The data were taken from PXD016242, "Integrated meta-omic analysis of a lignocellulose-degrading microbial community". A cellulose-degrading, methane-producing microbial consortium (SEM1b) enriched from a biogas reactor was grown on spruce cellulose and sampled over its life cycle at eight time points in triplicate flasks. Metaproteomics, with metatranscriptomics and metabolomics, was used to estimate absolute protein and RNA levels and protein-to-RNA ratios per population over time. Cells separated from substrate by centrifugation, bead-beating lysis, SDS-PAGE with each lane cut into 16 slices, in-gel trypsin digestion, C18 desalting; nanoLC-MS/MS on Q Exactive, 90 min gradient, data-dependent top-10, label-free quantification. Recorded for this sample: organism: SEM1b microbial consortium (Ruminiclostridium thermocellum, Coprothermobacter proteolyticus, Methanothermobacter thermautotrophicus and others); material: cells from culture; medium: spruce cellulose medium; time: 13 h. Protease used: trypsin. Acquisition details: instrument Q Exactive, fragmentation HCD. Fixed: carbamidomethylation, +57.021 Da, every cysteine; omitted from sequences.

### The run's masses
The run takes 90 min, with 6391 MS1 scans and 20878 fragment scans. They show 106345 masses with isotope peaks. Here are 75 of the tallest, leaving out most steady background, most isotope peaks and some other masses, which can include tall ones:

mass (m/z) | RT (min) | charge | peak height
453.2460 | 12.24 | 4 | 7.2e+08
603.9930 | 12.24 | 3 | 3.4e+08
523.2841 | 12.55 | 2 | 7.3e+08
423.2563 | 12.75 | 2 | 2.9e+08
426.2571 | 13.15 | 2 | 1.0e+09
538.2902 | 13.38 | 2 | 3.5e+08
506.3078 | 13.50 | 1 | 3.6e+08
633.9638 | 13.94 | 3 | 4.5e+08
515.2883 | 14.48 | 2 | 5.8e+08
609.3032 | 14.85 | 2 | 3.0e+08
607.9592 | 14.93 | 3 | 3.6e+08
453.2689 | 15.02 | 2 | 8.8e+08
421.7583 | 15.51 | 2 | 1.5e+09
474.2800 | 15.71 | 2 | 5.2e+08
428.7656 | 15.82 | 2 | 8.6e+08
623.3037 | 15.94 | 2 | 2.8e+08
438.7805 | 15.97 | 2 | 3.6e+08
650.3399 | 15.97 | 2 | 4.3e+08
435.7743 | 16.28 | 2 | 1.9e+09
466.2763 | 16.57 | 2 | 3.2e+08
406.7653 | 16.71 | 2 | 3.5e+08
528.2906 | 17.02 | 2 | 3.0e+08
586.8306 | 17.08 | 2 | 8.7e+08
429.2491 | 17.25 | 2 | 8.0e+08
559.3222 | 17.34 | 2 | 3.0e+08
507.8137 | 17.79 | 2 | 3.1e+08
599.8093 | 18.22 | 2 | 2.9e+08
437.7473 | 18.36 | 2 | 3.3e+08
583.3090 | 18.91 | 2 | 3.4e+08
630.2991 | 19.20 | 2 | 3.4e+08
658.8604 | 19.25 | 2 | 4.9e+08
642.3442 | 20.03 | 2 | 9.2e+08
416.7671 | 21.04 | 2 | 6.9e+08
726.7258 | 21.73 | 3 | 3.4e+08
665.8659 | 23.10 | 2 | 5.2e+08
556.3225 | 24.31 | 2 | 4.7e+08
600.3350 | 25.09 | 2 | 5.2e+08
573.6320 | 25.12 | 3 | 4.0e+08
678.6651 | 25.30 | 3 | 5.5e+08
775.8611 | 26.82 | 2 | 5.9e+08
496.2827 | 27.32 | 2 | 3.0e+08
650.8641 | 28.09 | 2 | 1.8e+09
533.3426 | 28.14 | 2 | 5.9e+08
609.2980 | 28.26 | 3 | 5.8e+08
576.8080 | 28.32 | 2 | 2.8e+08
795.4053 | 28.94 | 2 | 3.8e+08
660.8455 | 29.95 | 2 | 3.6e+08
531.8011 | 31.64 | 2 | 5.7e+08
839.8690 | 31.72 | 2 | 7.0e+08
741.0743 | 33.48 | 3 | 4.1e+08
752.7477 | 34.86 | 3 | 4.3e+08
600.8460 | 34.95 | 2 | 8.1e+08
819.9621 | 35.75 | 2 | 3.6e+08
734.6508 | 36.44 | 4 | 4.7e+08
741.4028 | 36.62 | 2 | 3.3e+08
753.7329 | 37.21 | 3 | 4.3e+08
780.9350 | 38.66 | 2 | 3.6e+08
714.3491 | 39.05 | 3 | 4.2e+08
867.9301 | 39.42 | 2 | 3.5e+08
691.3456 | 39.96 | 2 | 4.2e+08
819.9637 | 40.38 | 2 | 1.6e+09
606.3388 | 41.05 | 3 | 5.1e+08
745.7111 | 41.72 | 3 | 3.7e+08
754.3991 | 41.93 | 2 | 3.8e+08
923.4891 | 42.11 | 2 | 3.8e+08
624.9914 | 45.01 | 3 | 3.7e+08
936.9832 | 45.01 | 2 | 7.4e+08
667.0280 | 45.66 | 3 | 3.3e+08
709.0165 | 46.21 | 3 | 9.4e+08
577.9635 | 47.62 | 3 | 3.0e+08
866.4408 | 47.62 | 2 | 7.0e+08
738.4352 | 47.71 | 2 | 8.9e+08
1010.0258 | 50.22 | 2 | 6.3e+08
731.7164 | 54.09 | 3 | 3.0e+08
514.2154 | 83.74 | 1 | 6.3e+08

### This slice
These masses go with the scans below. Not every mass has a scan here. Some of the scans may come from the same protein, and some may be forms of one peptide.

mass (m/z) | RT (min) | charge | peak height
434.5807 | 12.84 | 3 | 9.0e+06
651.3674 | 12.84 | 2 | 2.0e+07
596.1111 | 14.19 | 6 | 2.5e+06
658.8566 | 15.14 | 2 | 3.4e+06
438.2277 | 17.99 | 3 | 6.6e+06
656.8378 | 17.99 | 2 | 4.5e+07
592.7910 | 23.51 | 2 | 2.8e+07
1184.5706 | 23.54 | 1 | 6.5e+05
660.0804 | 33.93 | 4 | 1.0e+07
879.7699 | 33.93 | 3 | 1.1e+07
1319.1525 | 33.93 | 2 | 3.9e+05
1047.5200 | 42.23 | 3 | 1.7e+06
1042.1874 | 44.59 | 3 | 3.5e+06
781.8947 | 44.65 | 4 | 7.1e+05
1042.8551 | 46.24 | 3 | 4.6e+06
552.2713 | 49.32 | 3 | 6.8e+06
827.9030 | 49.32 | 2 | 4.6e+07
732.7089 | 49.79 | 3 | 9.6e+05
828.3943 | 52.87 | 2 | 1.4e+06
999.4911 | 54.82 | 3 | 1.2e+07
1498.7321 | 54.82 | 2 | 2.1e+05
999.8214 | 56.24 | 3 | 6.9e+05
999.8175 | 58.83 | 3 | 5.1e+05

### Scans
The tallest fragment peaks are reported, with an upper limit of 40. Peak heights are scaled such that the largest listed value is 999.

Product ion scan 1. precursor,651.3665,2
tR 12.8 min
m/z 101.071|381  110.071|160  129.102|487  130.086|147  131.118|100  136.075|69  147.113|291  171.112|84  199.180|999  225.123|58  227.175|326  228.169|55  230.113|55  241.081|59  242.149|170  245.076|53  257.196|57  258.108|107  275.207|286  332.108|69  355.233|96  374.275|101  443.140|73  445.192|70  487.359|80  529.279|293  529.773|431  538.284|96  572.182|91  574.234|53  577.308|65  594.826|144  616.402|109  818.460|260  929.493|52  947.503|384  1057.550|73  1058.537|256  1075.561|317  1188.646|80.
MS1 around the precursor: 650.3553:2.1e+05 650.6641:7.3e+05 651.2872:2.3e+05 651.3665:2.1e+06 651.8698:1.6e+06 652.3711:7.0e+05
Matched peaks: a2 = 199.180, y1-H2O = 129.102, y9-NH3^2 = 529.773, y8 = 947.503, immonium Q = 101.071, b2 = 227.175, y9 = 1075.561, y9-H2O^2 = 529.279, y1 = 147.113, y2 = 275.207, y7 = 818.460, y9-NH3 = 1058.537, internal LQ = 242.149, y1-NH3 = 130.086, y10^2 = 594.826, y5 = 616.402, internal QE = 258.108, y3 = 374.275, b3 = 355.233, y9^2 = 538.284, y4 = 487.359, y10 = 1188.646, y9-H2O = 1057.550, internal SDEL = 445.192, internal ESD = 332.108, y2-H2O = 257.196, internal VK = 228.169, internal QE-CO = 230.113, internal DE = 245.076, y8-H2O = 929.493
Sequence: ILQESDELVKK - 0.99
From: 8-amino-7-oxononanoate synthase (COPRO5265_1289, B5Y9Z4, Coprothermobacter proteolyticus)

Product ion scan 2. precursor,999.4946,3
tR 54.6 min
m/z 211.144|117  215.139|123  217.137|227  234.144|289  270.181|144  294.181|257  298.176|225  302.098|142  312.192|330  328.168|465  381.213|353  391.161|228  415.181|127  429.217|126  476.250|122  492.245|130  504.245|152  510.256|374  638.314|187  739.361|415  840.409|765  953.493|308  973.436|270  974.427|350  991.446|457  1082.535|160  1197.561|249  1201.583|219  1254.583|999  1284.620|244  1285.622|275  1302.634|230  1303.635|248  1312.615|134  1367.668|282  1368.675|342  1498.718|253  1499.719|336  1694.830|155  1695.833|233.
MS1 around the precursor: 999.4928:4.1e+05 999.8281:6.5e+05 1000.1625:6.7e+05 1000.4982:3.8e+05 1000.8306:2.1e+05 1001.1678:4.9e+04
Matched peaks: y11 = 1254.583, y7 = 840.409, internal PVM = 328.168, b10 = 991.446, y6 = 739.361, y4 = 510.256, y3 = 381.213, b10-NH3 = 974.427, y12 13C = 1368.675, y13 13C = 1499.719, internal TPI = 312.192, y8 = 953.493, y2 = 234.144, y12 = 1367.668, b13-H2O 13C = 1285.622, b10-H2O = 973.436, internal TPI-H2O = 294.181, y13 = 1498.718, y10 = 1197.561, b13 13C = 1303.635, b13-H2O = 1284.620, y15 13C = 1695.833, b13 = 1302.634, b4 = 391.161, internal TPV = 298.176, b12 = 1201.583, y5 = 638.314, y9 = 1082.535, y15 = 1694.830, b5 = 504.245, internal GDE = 302.098, y4-H2O = 492.245, internal IGDE = 415.181, internal TPVM = 429.217, internal IT = 215.139, a5 = 476.250, internal PI = 211.144
Sequence: AGFDLGNSQTPITPVMIGDEITTQEFSK - 0.99
From: 8-amino-7-oxononanoate synthase (COPRO5265_1289, B5Y9Z4, Coprothermobacter proteolyticus)

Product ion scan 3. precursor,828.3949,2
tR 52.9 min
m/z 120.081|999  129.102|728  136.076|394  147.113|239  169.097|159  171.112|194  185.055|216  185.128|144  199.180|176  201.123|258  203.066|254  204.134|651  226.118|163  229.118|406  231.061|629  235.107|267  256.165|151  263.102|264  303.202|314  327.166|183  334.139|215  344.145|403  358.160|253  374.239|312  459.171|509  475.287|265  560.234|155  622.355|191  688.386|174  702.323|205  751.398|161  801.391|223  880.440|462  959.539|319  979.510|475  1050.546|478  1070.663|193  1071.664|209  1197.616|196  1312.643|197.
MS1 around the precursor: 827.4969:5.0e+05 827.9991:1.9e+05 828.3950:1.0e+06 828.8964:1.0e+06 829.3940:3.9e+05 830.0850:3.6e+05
Matched peaks: immonium F = 120.081, y1-H2O = 129.102, y2 = 204.134, b2 = 231.061, b4 = 459.171, y10 = 1050.546, y9 = 979.510, y8 = 880.440, internal DL = 229.118, b3 = 344.145, y3 = 303.202, y4 = 374.239, internal DF-CO = 235.107, y5 = 475.287, internal DF = 263.102, internal DL-CO = 201.123, a2 = 203.066, internal VEQ[Deamidated] = 358.160, y1 = 147.113, internal DFA = 334.139, y12 = 1312.643, y11 = 1197.616, internal AV = 171.112, y6 = 622.355, y7 = 751.398
Sequence: DDLDFAVEQ[Deamidated]FTAVGK - 0.99
From: 8-amino-7-oxononanoate synthase (COPRO5265_1289, B5Y9Z4, Coprothermobacter proteolyticus)

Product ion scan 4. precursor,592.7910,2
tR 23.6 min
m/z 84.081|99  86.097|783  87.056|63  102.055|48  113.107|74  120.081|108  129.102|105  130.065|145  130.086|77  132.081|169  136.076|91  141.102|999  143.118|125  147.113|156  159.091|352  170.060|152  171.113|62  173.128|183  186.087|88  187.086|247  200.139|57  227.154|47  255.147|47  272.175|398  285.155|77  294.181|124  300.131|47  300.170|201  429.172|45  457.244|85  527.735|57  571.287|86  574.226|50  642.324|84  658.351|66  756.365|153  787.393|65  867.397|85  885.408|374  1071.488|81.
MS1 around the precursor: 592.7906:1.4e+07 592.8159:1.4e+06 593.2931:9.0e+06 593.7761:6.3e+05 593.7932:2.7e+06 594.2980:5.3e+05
Matched peaks: immonium L/I = 86.097, a2 = 272.175, y7 = 885.408, immonium W = 159.091, b2 = 300.170, y1 = 147.113, y6 = 756.365, y2 = 294.181, immonium F = 120.081, y1-H2O = 129.102, immonium K-NH3 = 84.081, immonium Y = 136.076, internal NA = 186.087, y4 = 571.287, y3 = 457.244, y7-H2O = 867.397, y5 = 642.324, y8 = 1071.488, y1-NH3 = 130.086, immonium N = 87.056, y8-NH3^2 = 527.735, immonium E = 102.055, internal NAN = 300.131, internal ENAN = 429.172
Sequence: LWENANYFK - 0.99
From: 8-amino-7-oxononanoate synthase (COPRO5265_1289, B5Y9Z4, Coprothermobacter proteolyticus)

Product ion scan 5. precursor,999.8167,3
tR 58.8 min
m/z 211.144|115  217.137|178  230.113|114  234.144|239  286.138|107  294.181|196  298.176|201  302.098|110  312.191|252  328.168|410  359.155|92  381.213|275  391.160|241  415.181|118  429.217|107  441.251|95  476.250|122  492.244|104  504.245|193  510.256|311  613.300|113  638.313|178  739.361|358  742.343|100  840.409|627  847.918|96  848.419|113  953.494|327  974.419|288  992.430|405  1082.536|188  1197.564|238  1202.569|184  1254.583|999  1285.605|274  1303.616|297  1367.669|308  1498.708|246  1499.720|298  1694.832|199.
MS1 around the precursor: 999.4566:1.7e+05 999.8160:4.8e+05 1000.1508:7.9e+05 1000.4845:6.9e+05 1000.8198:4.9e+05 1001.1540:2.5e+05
Relative to scan 2, this peptide measures about 0.97 Da heavier. Shared peaks include scan 2's y7, y8, y9, y10, y11, y12, y13 and y15. Shifted by that mass: that scan's b10 to 992.430, b12 to 1202.569, b13 to 1303.616.
Matched peaks: y11 = 1254.583, y7 = 840.409, internal PVM = 328.168, b10 = 992.430, y6 = 739.361, y8 = 953.494, y4 = 510.256, y12 = 1367.669, y13 13C = 1499.720, b13 = 1303.616, b10-H2O = 974.419, y3 = 381.213, b13-H2O = 1285.605, internal TPI = 312.191, y13 = 1498.708, b4 = 391.160, y2 = 234.144, y10 = 1197.564, internal TPV = 298.176, y15 = 1694.832, internal TPI-H2O = 294.181, b5 = 504.245, y9 = 1082.536, b12 = 1202.569, y5 = 638.313, a5 = 476.250, internal IGDE = 415.181, internal PI = 211.144, internal QT = 230.113, y15^2 13C = 848.419, internal PVMIGD = 613.300, internal GDE = 302.098, internal DLG = 286.138, internal TPVM = 429.217, y4-H2O = 492.244, y15^2 = 847.918, internal PVMI = 441.251, internal TQE = 359.155
Sequence: AGFDLGN[Deamidated]SQTPITPVMIGDEITTQEFSK - 0.55; else AGFDLGNSQ[Deamidated]TPITPVMIGDEITTQEFSK - 0.40
Too few site-determining ions to place the modification firmly.
From: 8-amino-7-oxononanoate synthase (COPRO5265_1289, B5Y9Z4, Coprothermobacter proteolyticus)

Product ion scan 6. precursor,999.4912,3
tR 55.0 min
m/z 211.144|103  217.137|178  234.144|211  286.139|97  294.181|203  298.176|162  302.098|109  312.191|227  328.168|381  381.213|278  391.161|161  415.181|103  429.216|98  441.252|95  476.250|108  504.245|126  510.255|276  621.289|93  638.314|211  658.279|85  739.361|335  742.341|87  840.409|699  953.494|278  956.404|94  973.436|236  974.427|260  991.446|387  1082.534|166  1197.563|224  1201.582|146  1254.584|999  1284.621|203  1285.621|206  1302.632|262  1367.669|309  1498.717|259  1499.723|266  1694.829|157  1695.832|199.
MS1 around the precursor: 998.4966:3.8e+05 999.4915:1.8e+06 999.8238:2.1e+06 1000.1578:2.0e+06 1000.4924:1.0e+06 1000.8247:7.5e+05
Same precursor as scan 2 and at about the same time. The peaks in common include scan 2's y7, y8, y9, y10, y11, y12, y13 and y15.
Matched peaks: y11 = 1254.584, y7 = 840.409, b10 = 991.446, internal PVM = 328.168, y6 = 739.361, y12 = 1367.669, y8 = 953.494, y3 = 381.213, y4 = 510.255, y13 13C = 1499.723, b13 = 1302.632, b10-NH3 = 974.427, y13 = 1498.717, b10-H2O = 973.436, internal TPI = 312.191, y10 = 1197.563, y2 = 234.144, y5 = 638.314, b13-H2O 13C = 1285.621, b13-H2O = 1284.621, internal TPI-H2O = 294.181, y15 13C = 1695.832, y9 = 1082.534, internal TPV = 298.176, b4 = 391.161, y15 = 1694.829, b12 = 1201.582, b5 = 504.245, internal GDE = 302.098, a5 = 476.250, internal IGDE = 415.181, internal PI = 211.144, internal TPVM = 429.216, internal DLG = 286.139, internal PVMI = 441.252, y5-NH3 = 621.289, b7-NH3 = 658.279
Sequence: AGFDLGNSQTPITPVMIGDEITTQEFSK - 0.99
From: 8-amino-7-oxononanoate synthase (COPRO5265_1289, B5Y9Z4, Coprothermobacter proteolyticus)

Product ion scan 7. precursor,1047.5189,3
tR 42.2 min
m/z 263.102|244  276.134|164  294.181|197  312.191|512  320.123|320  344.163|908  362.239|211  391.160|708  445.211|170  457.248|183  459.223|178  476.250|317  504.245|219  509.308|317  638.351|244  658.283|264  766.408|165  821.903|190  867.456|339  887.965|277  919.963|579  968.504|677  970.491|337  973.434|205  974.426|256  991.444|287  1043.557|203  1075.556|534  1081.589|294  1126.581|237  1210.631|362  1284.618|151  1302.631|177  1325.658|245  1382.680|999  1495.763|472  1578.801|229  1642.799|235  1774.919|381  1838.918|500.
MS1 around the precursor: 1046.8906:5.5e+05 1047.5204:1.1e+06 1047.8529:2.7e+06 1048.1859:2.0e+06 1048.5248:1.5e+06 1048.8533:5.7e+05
Relative to scan 2, the neutral mass is about 144.07 Da heavier. Shared peaks include scan 2's b4, b5, b10 and b13. Moved by the same mass: that scan's y13 to 1642.799 (y14 here), y15 to 1838.918 (y16 here).
Matched peaks: y12 = 1382.680, internal PVM[Oxidation] = 344.163, b4 = 391.160, y8 = 968.504, y16^2 = 919.963, y19^2 = 1075.556, internal TPI = 312.191, y16 = 1838.918, y13 = 1495.763, y16-CH4SO = 1774.919, y10 = 1210.631, y7 = 867.456, y17^2 = 970.491, internal GFD = 320.123, a5 = 476.250, y4 = 509.308, y9 = 1081.589, b10 = 991.444, y16-CH4SO^2 = 887.965, b7-NH3 = 658.283, b10-NH3 = 974.426, y11 = 1325.658, y5 = 638.351, internal FD = 263.102, y14 = 1642.799, y14-CH4SO = 1578.801, b5 = 504.245, y3 = 362.239, b10-H2O = 973.434, y19-CH4SO^2 = 1043.557, internal TPI-H2O = 294.181, y14^2 = 821.903, internal PVM[Oxidation]I = 457.248, b13 = 1302.631, internal TPVM[Oxidation] = 445.211, y6 = 766.408, b3 = 276.134, b13-H2O = 1284.618
Sequence: AGFDLGNSQTPITPVM[Oxidation]IGDEITTQEFSKK - 0.99
From: 8-amino-7-oxononanoate synthase (COPRO5265_1289, B5Y9Z4, Coprothermobacter proteolyticus)

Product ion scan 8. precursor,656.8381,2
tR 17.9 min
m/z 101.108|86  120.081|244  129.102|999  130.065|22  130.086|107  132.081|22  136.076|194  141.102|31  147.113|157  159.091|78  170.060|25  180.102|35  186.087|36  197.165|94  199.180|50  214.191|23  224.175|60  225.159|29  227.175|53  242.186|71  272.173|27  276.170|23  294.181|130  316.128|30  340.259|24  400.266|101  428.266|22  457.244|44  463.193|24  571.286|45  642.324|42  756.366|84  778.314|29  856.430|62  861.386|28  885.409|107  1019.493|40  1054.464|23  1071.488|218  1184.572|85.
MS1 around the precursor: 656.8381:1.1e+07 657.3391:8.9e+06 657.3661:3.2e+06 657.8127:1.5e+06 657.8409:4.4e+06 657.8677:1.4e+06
Relative to scan 4, this peptide measures about 128.09 Da heavier. Shared peaks include that scan's y1, y2, y3, y4, y5, y6, y7 and y8. Shifted by that mass: scan 4's b2 to 428.266 (b3 here).
Matched peaks: y1-H2O = 129.102, immonium F = 120.081, y8 = 1071.488, immonium Y = 136.076, y1 = 147.113, y2 = 294.181, y1-NH3 = 130.086, y7 = 885.409, a3 = 400.266, a1 = 101.108, y9 = 1184.572, y6 = 756.366, immonium W = 159.091, b2 = 242.186, b7 = 856.430, b2-H2O = 224.175, y4 = 571.286, y3 = 457.244, y5 = 642.324, b8 = 1019.493, internal NA = 186.087, internal WE = 316.128, b2-NH3 = 225.159, internal NANY = 463.193, y2-H2O = 276.170, a2 = 214.191, y8-NH3 = 1054.464, b3 = 428.266
Sequence: KLWENANYFK - 0.99
From: 8-amino-7-oxononanoate synthase (COPRO5265_1289, B5Y9Z4, Coprothermobacter proteolyticus)

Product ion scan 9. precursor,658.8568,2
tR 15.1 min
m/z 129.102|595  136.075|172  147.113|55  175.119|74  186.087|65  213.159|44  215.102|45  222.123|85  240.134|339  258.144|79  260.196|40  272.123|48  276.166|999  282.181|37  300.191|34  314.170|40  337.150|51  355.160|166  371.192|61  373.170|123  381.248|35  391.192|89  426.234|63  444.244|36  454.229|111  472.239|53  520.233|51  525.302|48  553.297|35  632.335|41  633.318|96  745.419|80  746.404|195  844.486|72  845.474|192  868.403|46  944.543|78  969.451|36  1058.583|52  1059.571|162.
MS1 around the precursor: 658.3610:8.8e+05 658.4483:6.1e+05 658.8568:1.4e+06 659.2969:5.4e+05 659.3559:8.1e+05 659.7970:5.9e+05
Matched peaks: y1-H2O = 129.102, b2-H2O = 240.134, y10 = 1059.571, y3-H2O = 373.170, b2 = 258.144, y1 = 147.113, y4 = 520.233
Sequence: KELGLGKAEDEK - 0.35; else ALEKELLEDEK - 0.25
The fragments do not clearly separate these candidates.

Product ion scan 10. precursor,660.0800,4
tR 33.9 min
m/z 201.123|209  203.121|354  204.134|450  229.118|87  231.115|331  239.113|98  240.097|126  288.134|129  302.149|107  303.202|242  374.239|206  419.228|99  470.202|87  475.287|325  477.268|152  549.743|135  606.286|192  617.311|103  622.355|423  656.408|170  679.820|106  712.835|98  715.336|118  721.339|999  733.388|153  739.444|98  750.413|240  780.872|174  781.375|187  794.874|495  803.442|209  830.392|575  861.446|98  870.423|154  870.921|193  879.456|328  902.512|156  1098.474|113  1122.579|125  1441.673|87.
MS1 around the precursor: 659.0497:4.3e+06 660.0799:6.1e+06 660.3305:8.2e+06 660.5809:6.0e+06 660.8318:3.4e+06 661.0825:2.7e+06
Compared with scan 3, this peptide measures about 981.52 Da heavier. The peaks in common include that scan's y2, y3, y4, y5 and y6.
Matched peaks: b13^2 = 721.339, b15^2 = 830.392, b14^2 = 794.874, y2 = 204.134, y6 = 622.355, a2 = 203.121, b2 = 231.115, y8 = 879.456, y5 = 475.287, y3 = 303.202, y7 = 750.413, internal IS = 201.123, y4 = 374.239, b16-H2O^2 = 870.921, y7-NH3 = 733.388, internal FTAV = 419.228, internal TH = 239.113, y8-H2O = 861.446, b13 = 1441.673, internal DL = 229.118
Sequence: VMISATHSRDDLDFAVEQFTAVGK - 0.90
From: 8-amino-7-oxononanoate synthase (COPRO5265_1289, B5Y9Z4, Coprothermobacter proteolyticus)

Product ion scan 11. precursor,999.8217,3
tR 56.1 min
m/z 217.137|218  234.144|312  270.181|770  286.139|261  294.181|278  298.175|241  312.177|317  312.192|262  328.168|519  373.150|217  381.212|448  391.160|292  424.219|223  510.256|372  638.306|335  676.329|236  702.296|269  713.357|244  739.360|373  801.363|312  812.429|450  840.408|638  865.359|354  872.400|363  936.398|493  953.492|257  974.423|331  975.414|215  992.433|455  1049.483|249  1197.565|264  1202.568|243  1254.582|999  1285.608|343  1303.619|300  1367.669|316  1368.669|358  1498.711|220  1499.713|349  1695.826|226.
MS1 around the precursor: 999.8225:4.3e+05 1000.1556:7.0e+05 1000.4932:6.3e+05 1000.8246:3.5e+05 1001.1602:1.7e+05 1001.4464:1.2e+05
Compared with scan 2, the neutral mass is about 0.98 Da heavier. Recurring here: that scan's y5, y6, y7, y8, y10, y11, y12 and y13. Moved by the same mass: scan 2's b10 to 992.433, b12 to 1202.568, b13 to 1303.619.
Matched peaks: y11 = 1254.582, y7 = 840.408, internal PVM = 328.168, b10 = 992.433, y3 = 381.212, y6 = 739.360, y4 = 510.256, y12 13C = 1368.669, y13 13C = 1499.713, b13-H2O = 1285.608, y5 = 638.306, b10-H2O = 974.423, y12 = 1367.669, y2 = 234.144, b13 = 1303.619, b4 = 391.160, internal TPI-H2O = 294.181, y10 = 1197.565, internal TPI = 312.192, internal DLG = 286.139, y8 = 953.492, b12 = 1202.568, internal TPV = 298.175, y13 = 1498.711, b4-H2O = 373.150, b10-NH3 = 975.414
Sequence: AGFDLGN[Deamidated]SQTPITPVMIGDEITTQEFSK - 0.55; else AGFDLGNSQ[Deamidated]TPITPVMIGDEITTQEFSK - 0.35
Too few site-determining ions to place the modification firmly.
From: 8-amino-7-oxononanoate synthase (COPRO5265_1289, B5Y9Z4, Coprothermobacter proteolyticus)

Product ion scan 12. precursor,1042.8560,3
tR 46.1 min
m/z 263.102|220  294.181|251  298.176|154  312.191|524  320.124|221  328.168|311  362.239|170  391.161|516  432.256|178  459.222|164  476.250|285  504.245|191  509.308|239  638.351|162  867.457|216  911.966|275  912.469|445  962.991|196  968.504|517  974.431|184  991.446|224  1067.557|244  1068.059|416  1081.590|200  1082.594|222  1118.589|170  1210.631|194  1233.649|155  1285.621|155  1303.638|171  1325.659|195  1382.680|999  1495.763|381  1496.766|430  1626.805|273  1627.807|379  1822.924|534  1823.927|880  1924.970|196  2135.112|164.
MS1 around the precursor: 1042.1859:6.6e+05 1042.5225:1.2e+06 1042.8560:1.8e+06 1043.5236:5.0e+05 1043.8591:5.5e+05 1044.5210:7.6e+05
Matched peaks: y12 = 1382.680, y16 13C = 1823.927, y16 = 1822.924, internal TPI = 312.191, y8 = 968.504, b4 = 391.161, y16^2 13C = 912.469, y13 13C = 1496.766, y19^2 13C = 1068.059, y13 = 1495.763, y14 13C = 1627.807, internal PVM = 328.168, a5 = 476.250, y16^2 = 911.966, y14 = 1626.805, internal TPI-H2O = 294.181, y19^2 = 1067.557, y4 = 509.308, b10 = 991.446, y9 13C = 1082.594, internal GFD = 320.124, internal FD = 263.102, y7 = 867.457, y9 = 1081.590, y11 = 1325.659, y10 = 1210.631, b5 = 504.245, y3 = 362.239, y5 = 638.351, internal TPV = 298.176
Sequence: AGFDLGNSQTPITPVMIGDEITTQEFSKK at M+2 - 0.95
From: 8-amino-7-oxononanoate synthase (COPRO5265_1289, B5Y9Z4, Coprothermobacter proteolyticus)

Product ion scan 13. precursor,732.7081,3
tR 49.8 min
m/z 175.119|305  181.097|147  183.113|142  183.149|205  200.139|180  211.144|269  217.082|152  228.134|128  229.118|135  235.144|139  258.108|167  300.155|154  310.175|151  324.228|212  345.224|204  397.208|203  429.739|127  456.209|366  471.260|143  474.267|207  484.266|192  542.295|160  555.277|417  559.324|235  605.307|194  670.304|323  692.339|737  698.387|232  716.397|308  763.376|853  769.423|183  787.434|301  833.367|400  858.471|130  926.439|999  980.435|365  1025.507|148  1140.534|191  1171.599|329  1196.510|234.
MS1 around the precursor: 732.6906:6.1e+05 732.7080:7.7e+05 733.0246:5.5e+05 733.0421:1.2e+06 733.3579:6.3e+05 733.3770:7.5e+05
Matched peaks: y8 = 926.439, y7 = 763.376, y6 = 692.339, internal PTAADV = 555.277, internal PTAAD = 456.209, b12 = 1171.599, b7 = 716.397, y1 = 175.119, b2 = 211.144, b7-H2O = 698.387, b3 = 324.228, y4 = 474.267, a2 = 183.149, y3 = 345.224, y5 = 605.307, y10 = 1140.534, internal AAD = 258.108, internal EAV = 300.155, y9 = 1025.507
Sequence: PLLFSSAPTAADVYASMEAVR - 0.99
From: 8-amino-7-oxononanoate synthase (COPRO5265_1289, B5Y9Z4, Coprothermobacter proteolyticus)

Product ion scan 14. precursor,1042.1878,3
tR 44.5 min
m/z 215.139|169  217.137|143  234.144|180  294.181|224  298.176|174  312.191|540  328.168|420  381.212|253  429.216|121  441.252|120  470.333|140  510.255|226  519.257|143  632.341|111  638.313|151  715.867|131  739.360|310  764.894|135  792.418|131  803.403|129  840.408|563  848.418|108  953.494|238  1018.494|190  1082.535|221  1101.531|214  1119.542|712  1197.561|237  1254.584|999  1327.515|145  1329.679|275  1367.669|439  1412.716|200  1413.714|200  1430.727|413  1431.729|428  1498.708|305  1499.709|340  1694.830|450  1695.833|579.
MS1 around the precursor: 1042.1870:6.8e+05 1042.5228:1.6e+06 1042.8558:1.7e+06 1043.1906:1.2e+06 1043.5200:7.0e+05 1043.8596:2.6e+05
Compared with scan 2, the neutral mass is about 128.08 Da heavier. Recurring here: scan 2's y7, y8, y9, y10, y11, y12, y13 and y15. Moved by the same mass: that scan's b10 to 1119.542 (b11 here), b12 to 1329.679 (b13 here), b13 to 1430.727 (b14 here).
Matched peaks: y11 = 1254.584, b11 = 1119.542, y15 13C = 1695.833, y7 = 840.408, internal TPI = 312.191, y15 = 1694.830, y12 = 1367.669, b14 13C = 1431.729, internal PVM = 328.168, b14 = 1430.727, y13 13C = 1499.709, y6 = 739.360, y13 = 1498.708, b13 = 1329.679, y3 = 381.212, y8 = 953.494, y10 = 1197.561, y4 = 510.255, internal TPI-H2O = 294.181, y9 = 1082.535, b11-H2O = 1101.531, b14-H2O = 1412.716, b14-H2O 13C = 1413.714, b10 = 1018.494, y2 = 234.144, internal TPV = 298.176, internal IT = 215.139, y5 = 638.313, b5 = 519.257, b14^2 = 715.867, b8 = 803.403, internal TPVM = 429.216, internal PVMI = 441.252, b6 = 632.341
Sequence: KAGFDLGNSQTPITPVMIGDEITTQEFSK - 0.99
From: 8-amino-7-oxononanoate synthase (COPRO5265_1289, B5Y9Z4, Coprothermobacter proteolyticus)

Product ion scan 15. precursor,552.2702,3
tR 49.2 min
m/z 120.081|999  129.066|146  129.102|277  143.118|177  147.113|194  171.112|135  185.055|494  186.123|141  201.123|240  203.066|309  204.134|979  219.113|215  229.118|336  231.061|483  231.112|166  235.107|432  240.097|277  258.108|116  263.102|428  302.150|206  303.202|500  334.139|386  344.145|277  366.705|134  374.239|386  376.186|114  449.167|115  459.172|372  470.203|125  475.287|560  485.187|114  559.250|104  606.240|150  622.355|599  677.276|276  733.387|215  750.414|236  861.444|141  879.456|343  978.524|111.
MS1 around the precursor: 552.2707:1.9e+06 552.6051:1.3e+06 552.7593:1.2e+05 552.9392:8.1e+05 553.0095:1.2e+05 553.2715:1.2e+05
Relative to scan 3, the neutral mass is about 0.99 Da lighter. Shared peaks include that scan's b3, b4, y1, y2, y3, y4, y5 and y6. Shifted by that mass: that scan's y7 to 750.414, y8 to 879.456, y9 to 978.524.
Matched peaks: immonium F = 120.081, y2 = 204.134, y6 = 622.355, y5 = 475.287, y3 = 303.202, b2 = 231.061, internal DF-CO = 235.107, internal DF = 263.102, internal DFA = 334.139, y4 = 374.239, b4 = 459.172, y8 = 879.456, internal DL = 229.118, a2 = 203.066, internal EQ-H2O = 240.097, y1-H2O = 129.102, b3 = 344.145, b6 = 677.276, internal DL-CO = 201.123, y7 = 750.414, internal FA = 219.113, y7-NH3 = 733.387, y1 = 147.113, internal AV-CO = 143.118, b5 = 606.240, y2-H2O = 186.123, y8-H2O = 861.444, internal AV = 171.112, y7-H2O^2 = 366.705, internal EQ = 258.108, internal LDF = 376.186, y9 = 978.524
Sequence: DDLDFAVEQFTAVGK - 0.99
From: 8-amino-7-oxononanoate synthase (COPRO5265_1289, B5Y9Z4, Coprothermobacter proteolyticus)

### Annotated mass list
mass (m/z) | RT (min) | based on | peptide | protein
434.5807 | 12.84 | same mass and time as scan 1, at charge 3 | ILQESDELVKK | COPRO5265_1289
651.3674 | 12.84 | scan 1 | ILQESDELVKK | COPRO5265_1289
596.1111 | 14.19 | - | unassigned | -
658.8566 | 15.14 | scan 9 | KELGLGKAEDEK (only a guess) | -
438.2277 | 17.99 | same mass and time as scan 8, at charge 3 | KLWENANYFK | COPRO5265_1289
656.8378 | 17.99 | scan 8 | KLWENANYFK | COPRO5265_1289
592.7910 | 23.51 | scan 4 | LWENANYFK | COPRO5265_1289
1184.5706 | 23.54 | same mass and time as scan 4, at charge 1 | LWENANYFK | COPRO5265_1289
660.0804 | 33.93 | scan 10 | VMISATHSRDDLDFAVEQFTAVGK | COPRO5265_1289
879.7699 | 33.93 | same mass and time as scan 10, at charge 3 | VMISATHSRDDLDFAVEQFTAVGK | COPRO5265_1289
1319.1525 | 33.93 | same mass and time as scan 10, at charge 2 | VMISATHSRDDLDFAVEQFTAVGK | COPRO5265_1289
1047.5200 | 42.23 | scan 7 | AGFDLGNSQTPITPVM[Oxidation]IGDEITTQEFSKK | COPRO5265_1289
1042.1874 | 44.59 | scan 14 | KAGFDLGNSQTPITPVMIGDEITTQEFSK | COPRO5265_1289
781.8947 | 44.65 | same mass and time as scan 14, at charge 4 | KAGFDLGNSQTPITPVMIGDEITTQEFSK | COPRO5265_1289
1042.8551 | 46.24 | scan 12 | AGFDLGNSQTPITPVMIGDEITTQEFSKK at M+2 | COPRO5265_1289
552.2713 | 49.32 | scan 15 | DDLDFAVEQFTAVGK | COPRO5265_1289
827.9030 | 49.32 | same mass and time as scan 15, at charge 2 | DDLDFAVEQFTAVGK | COPRO5265_1289
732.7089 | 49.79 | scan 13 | PLLFSSAPTAADVYASMEAVR | COPRO5265_1289
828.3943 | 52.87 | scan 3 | DDLDFAVEQ[Deamidated]FTAVGK | COPRO5265_1289
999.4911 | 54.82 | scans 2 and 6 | AGFDLGNSQTPITPVMIGDEITTQEFSK | COPRO5265_1289
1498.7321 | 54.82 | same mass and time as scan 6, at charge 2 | AGFDLGNSQTPITPVMIGDEITTQEFSK | COPRO5265_1289
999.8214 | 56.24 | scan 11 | AGFDLGN[Deamidated]SQTPITPVMIGDEITTQEFSK (site uncertain) | COPRO5265_1289
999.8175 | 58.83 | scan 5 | AGFDLGN[Deamidated]SQTPITPVMIGDEITTQEFSK (site uncertain) | COPRO5265_1289

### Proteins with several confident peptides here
- Scans 1, 2, 3, 4, 5, 6, 7, 8, 10, 11, 12, 13, 14 and 15: 9 peptides of 8-amino-7-oxononanoate synthase (COPRO5265_1289, B5Y9Z4, Coprothermobacter proteolyticus). These scans cover residues 264-304, 309-338 and 363-386 of its 393 residues.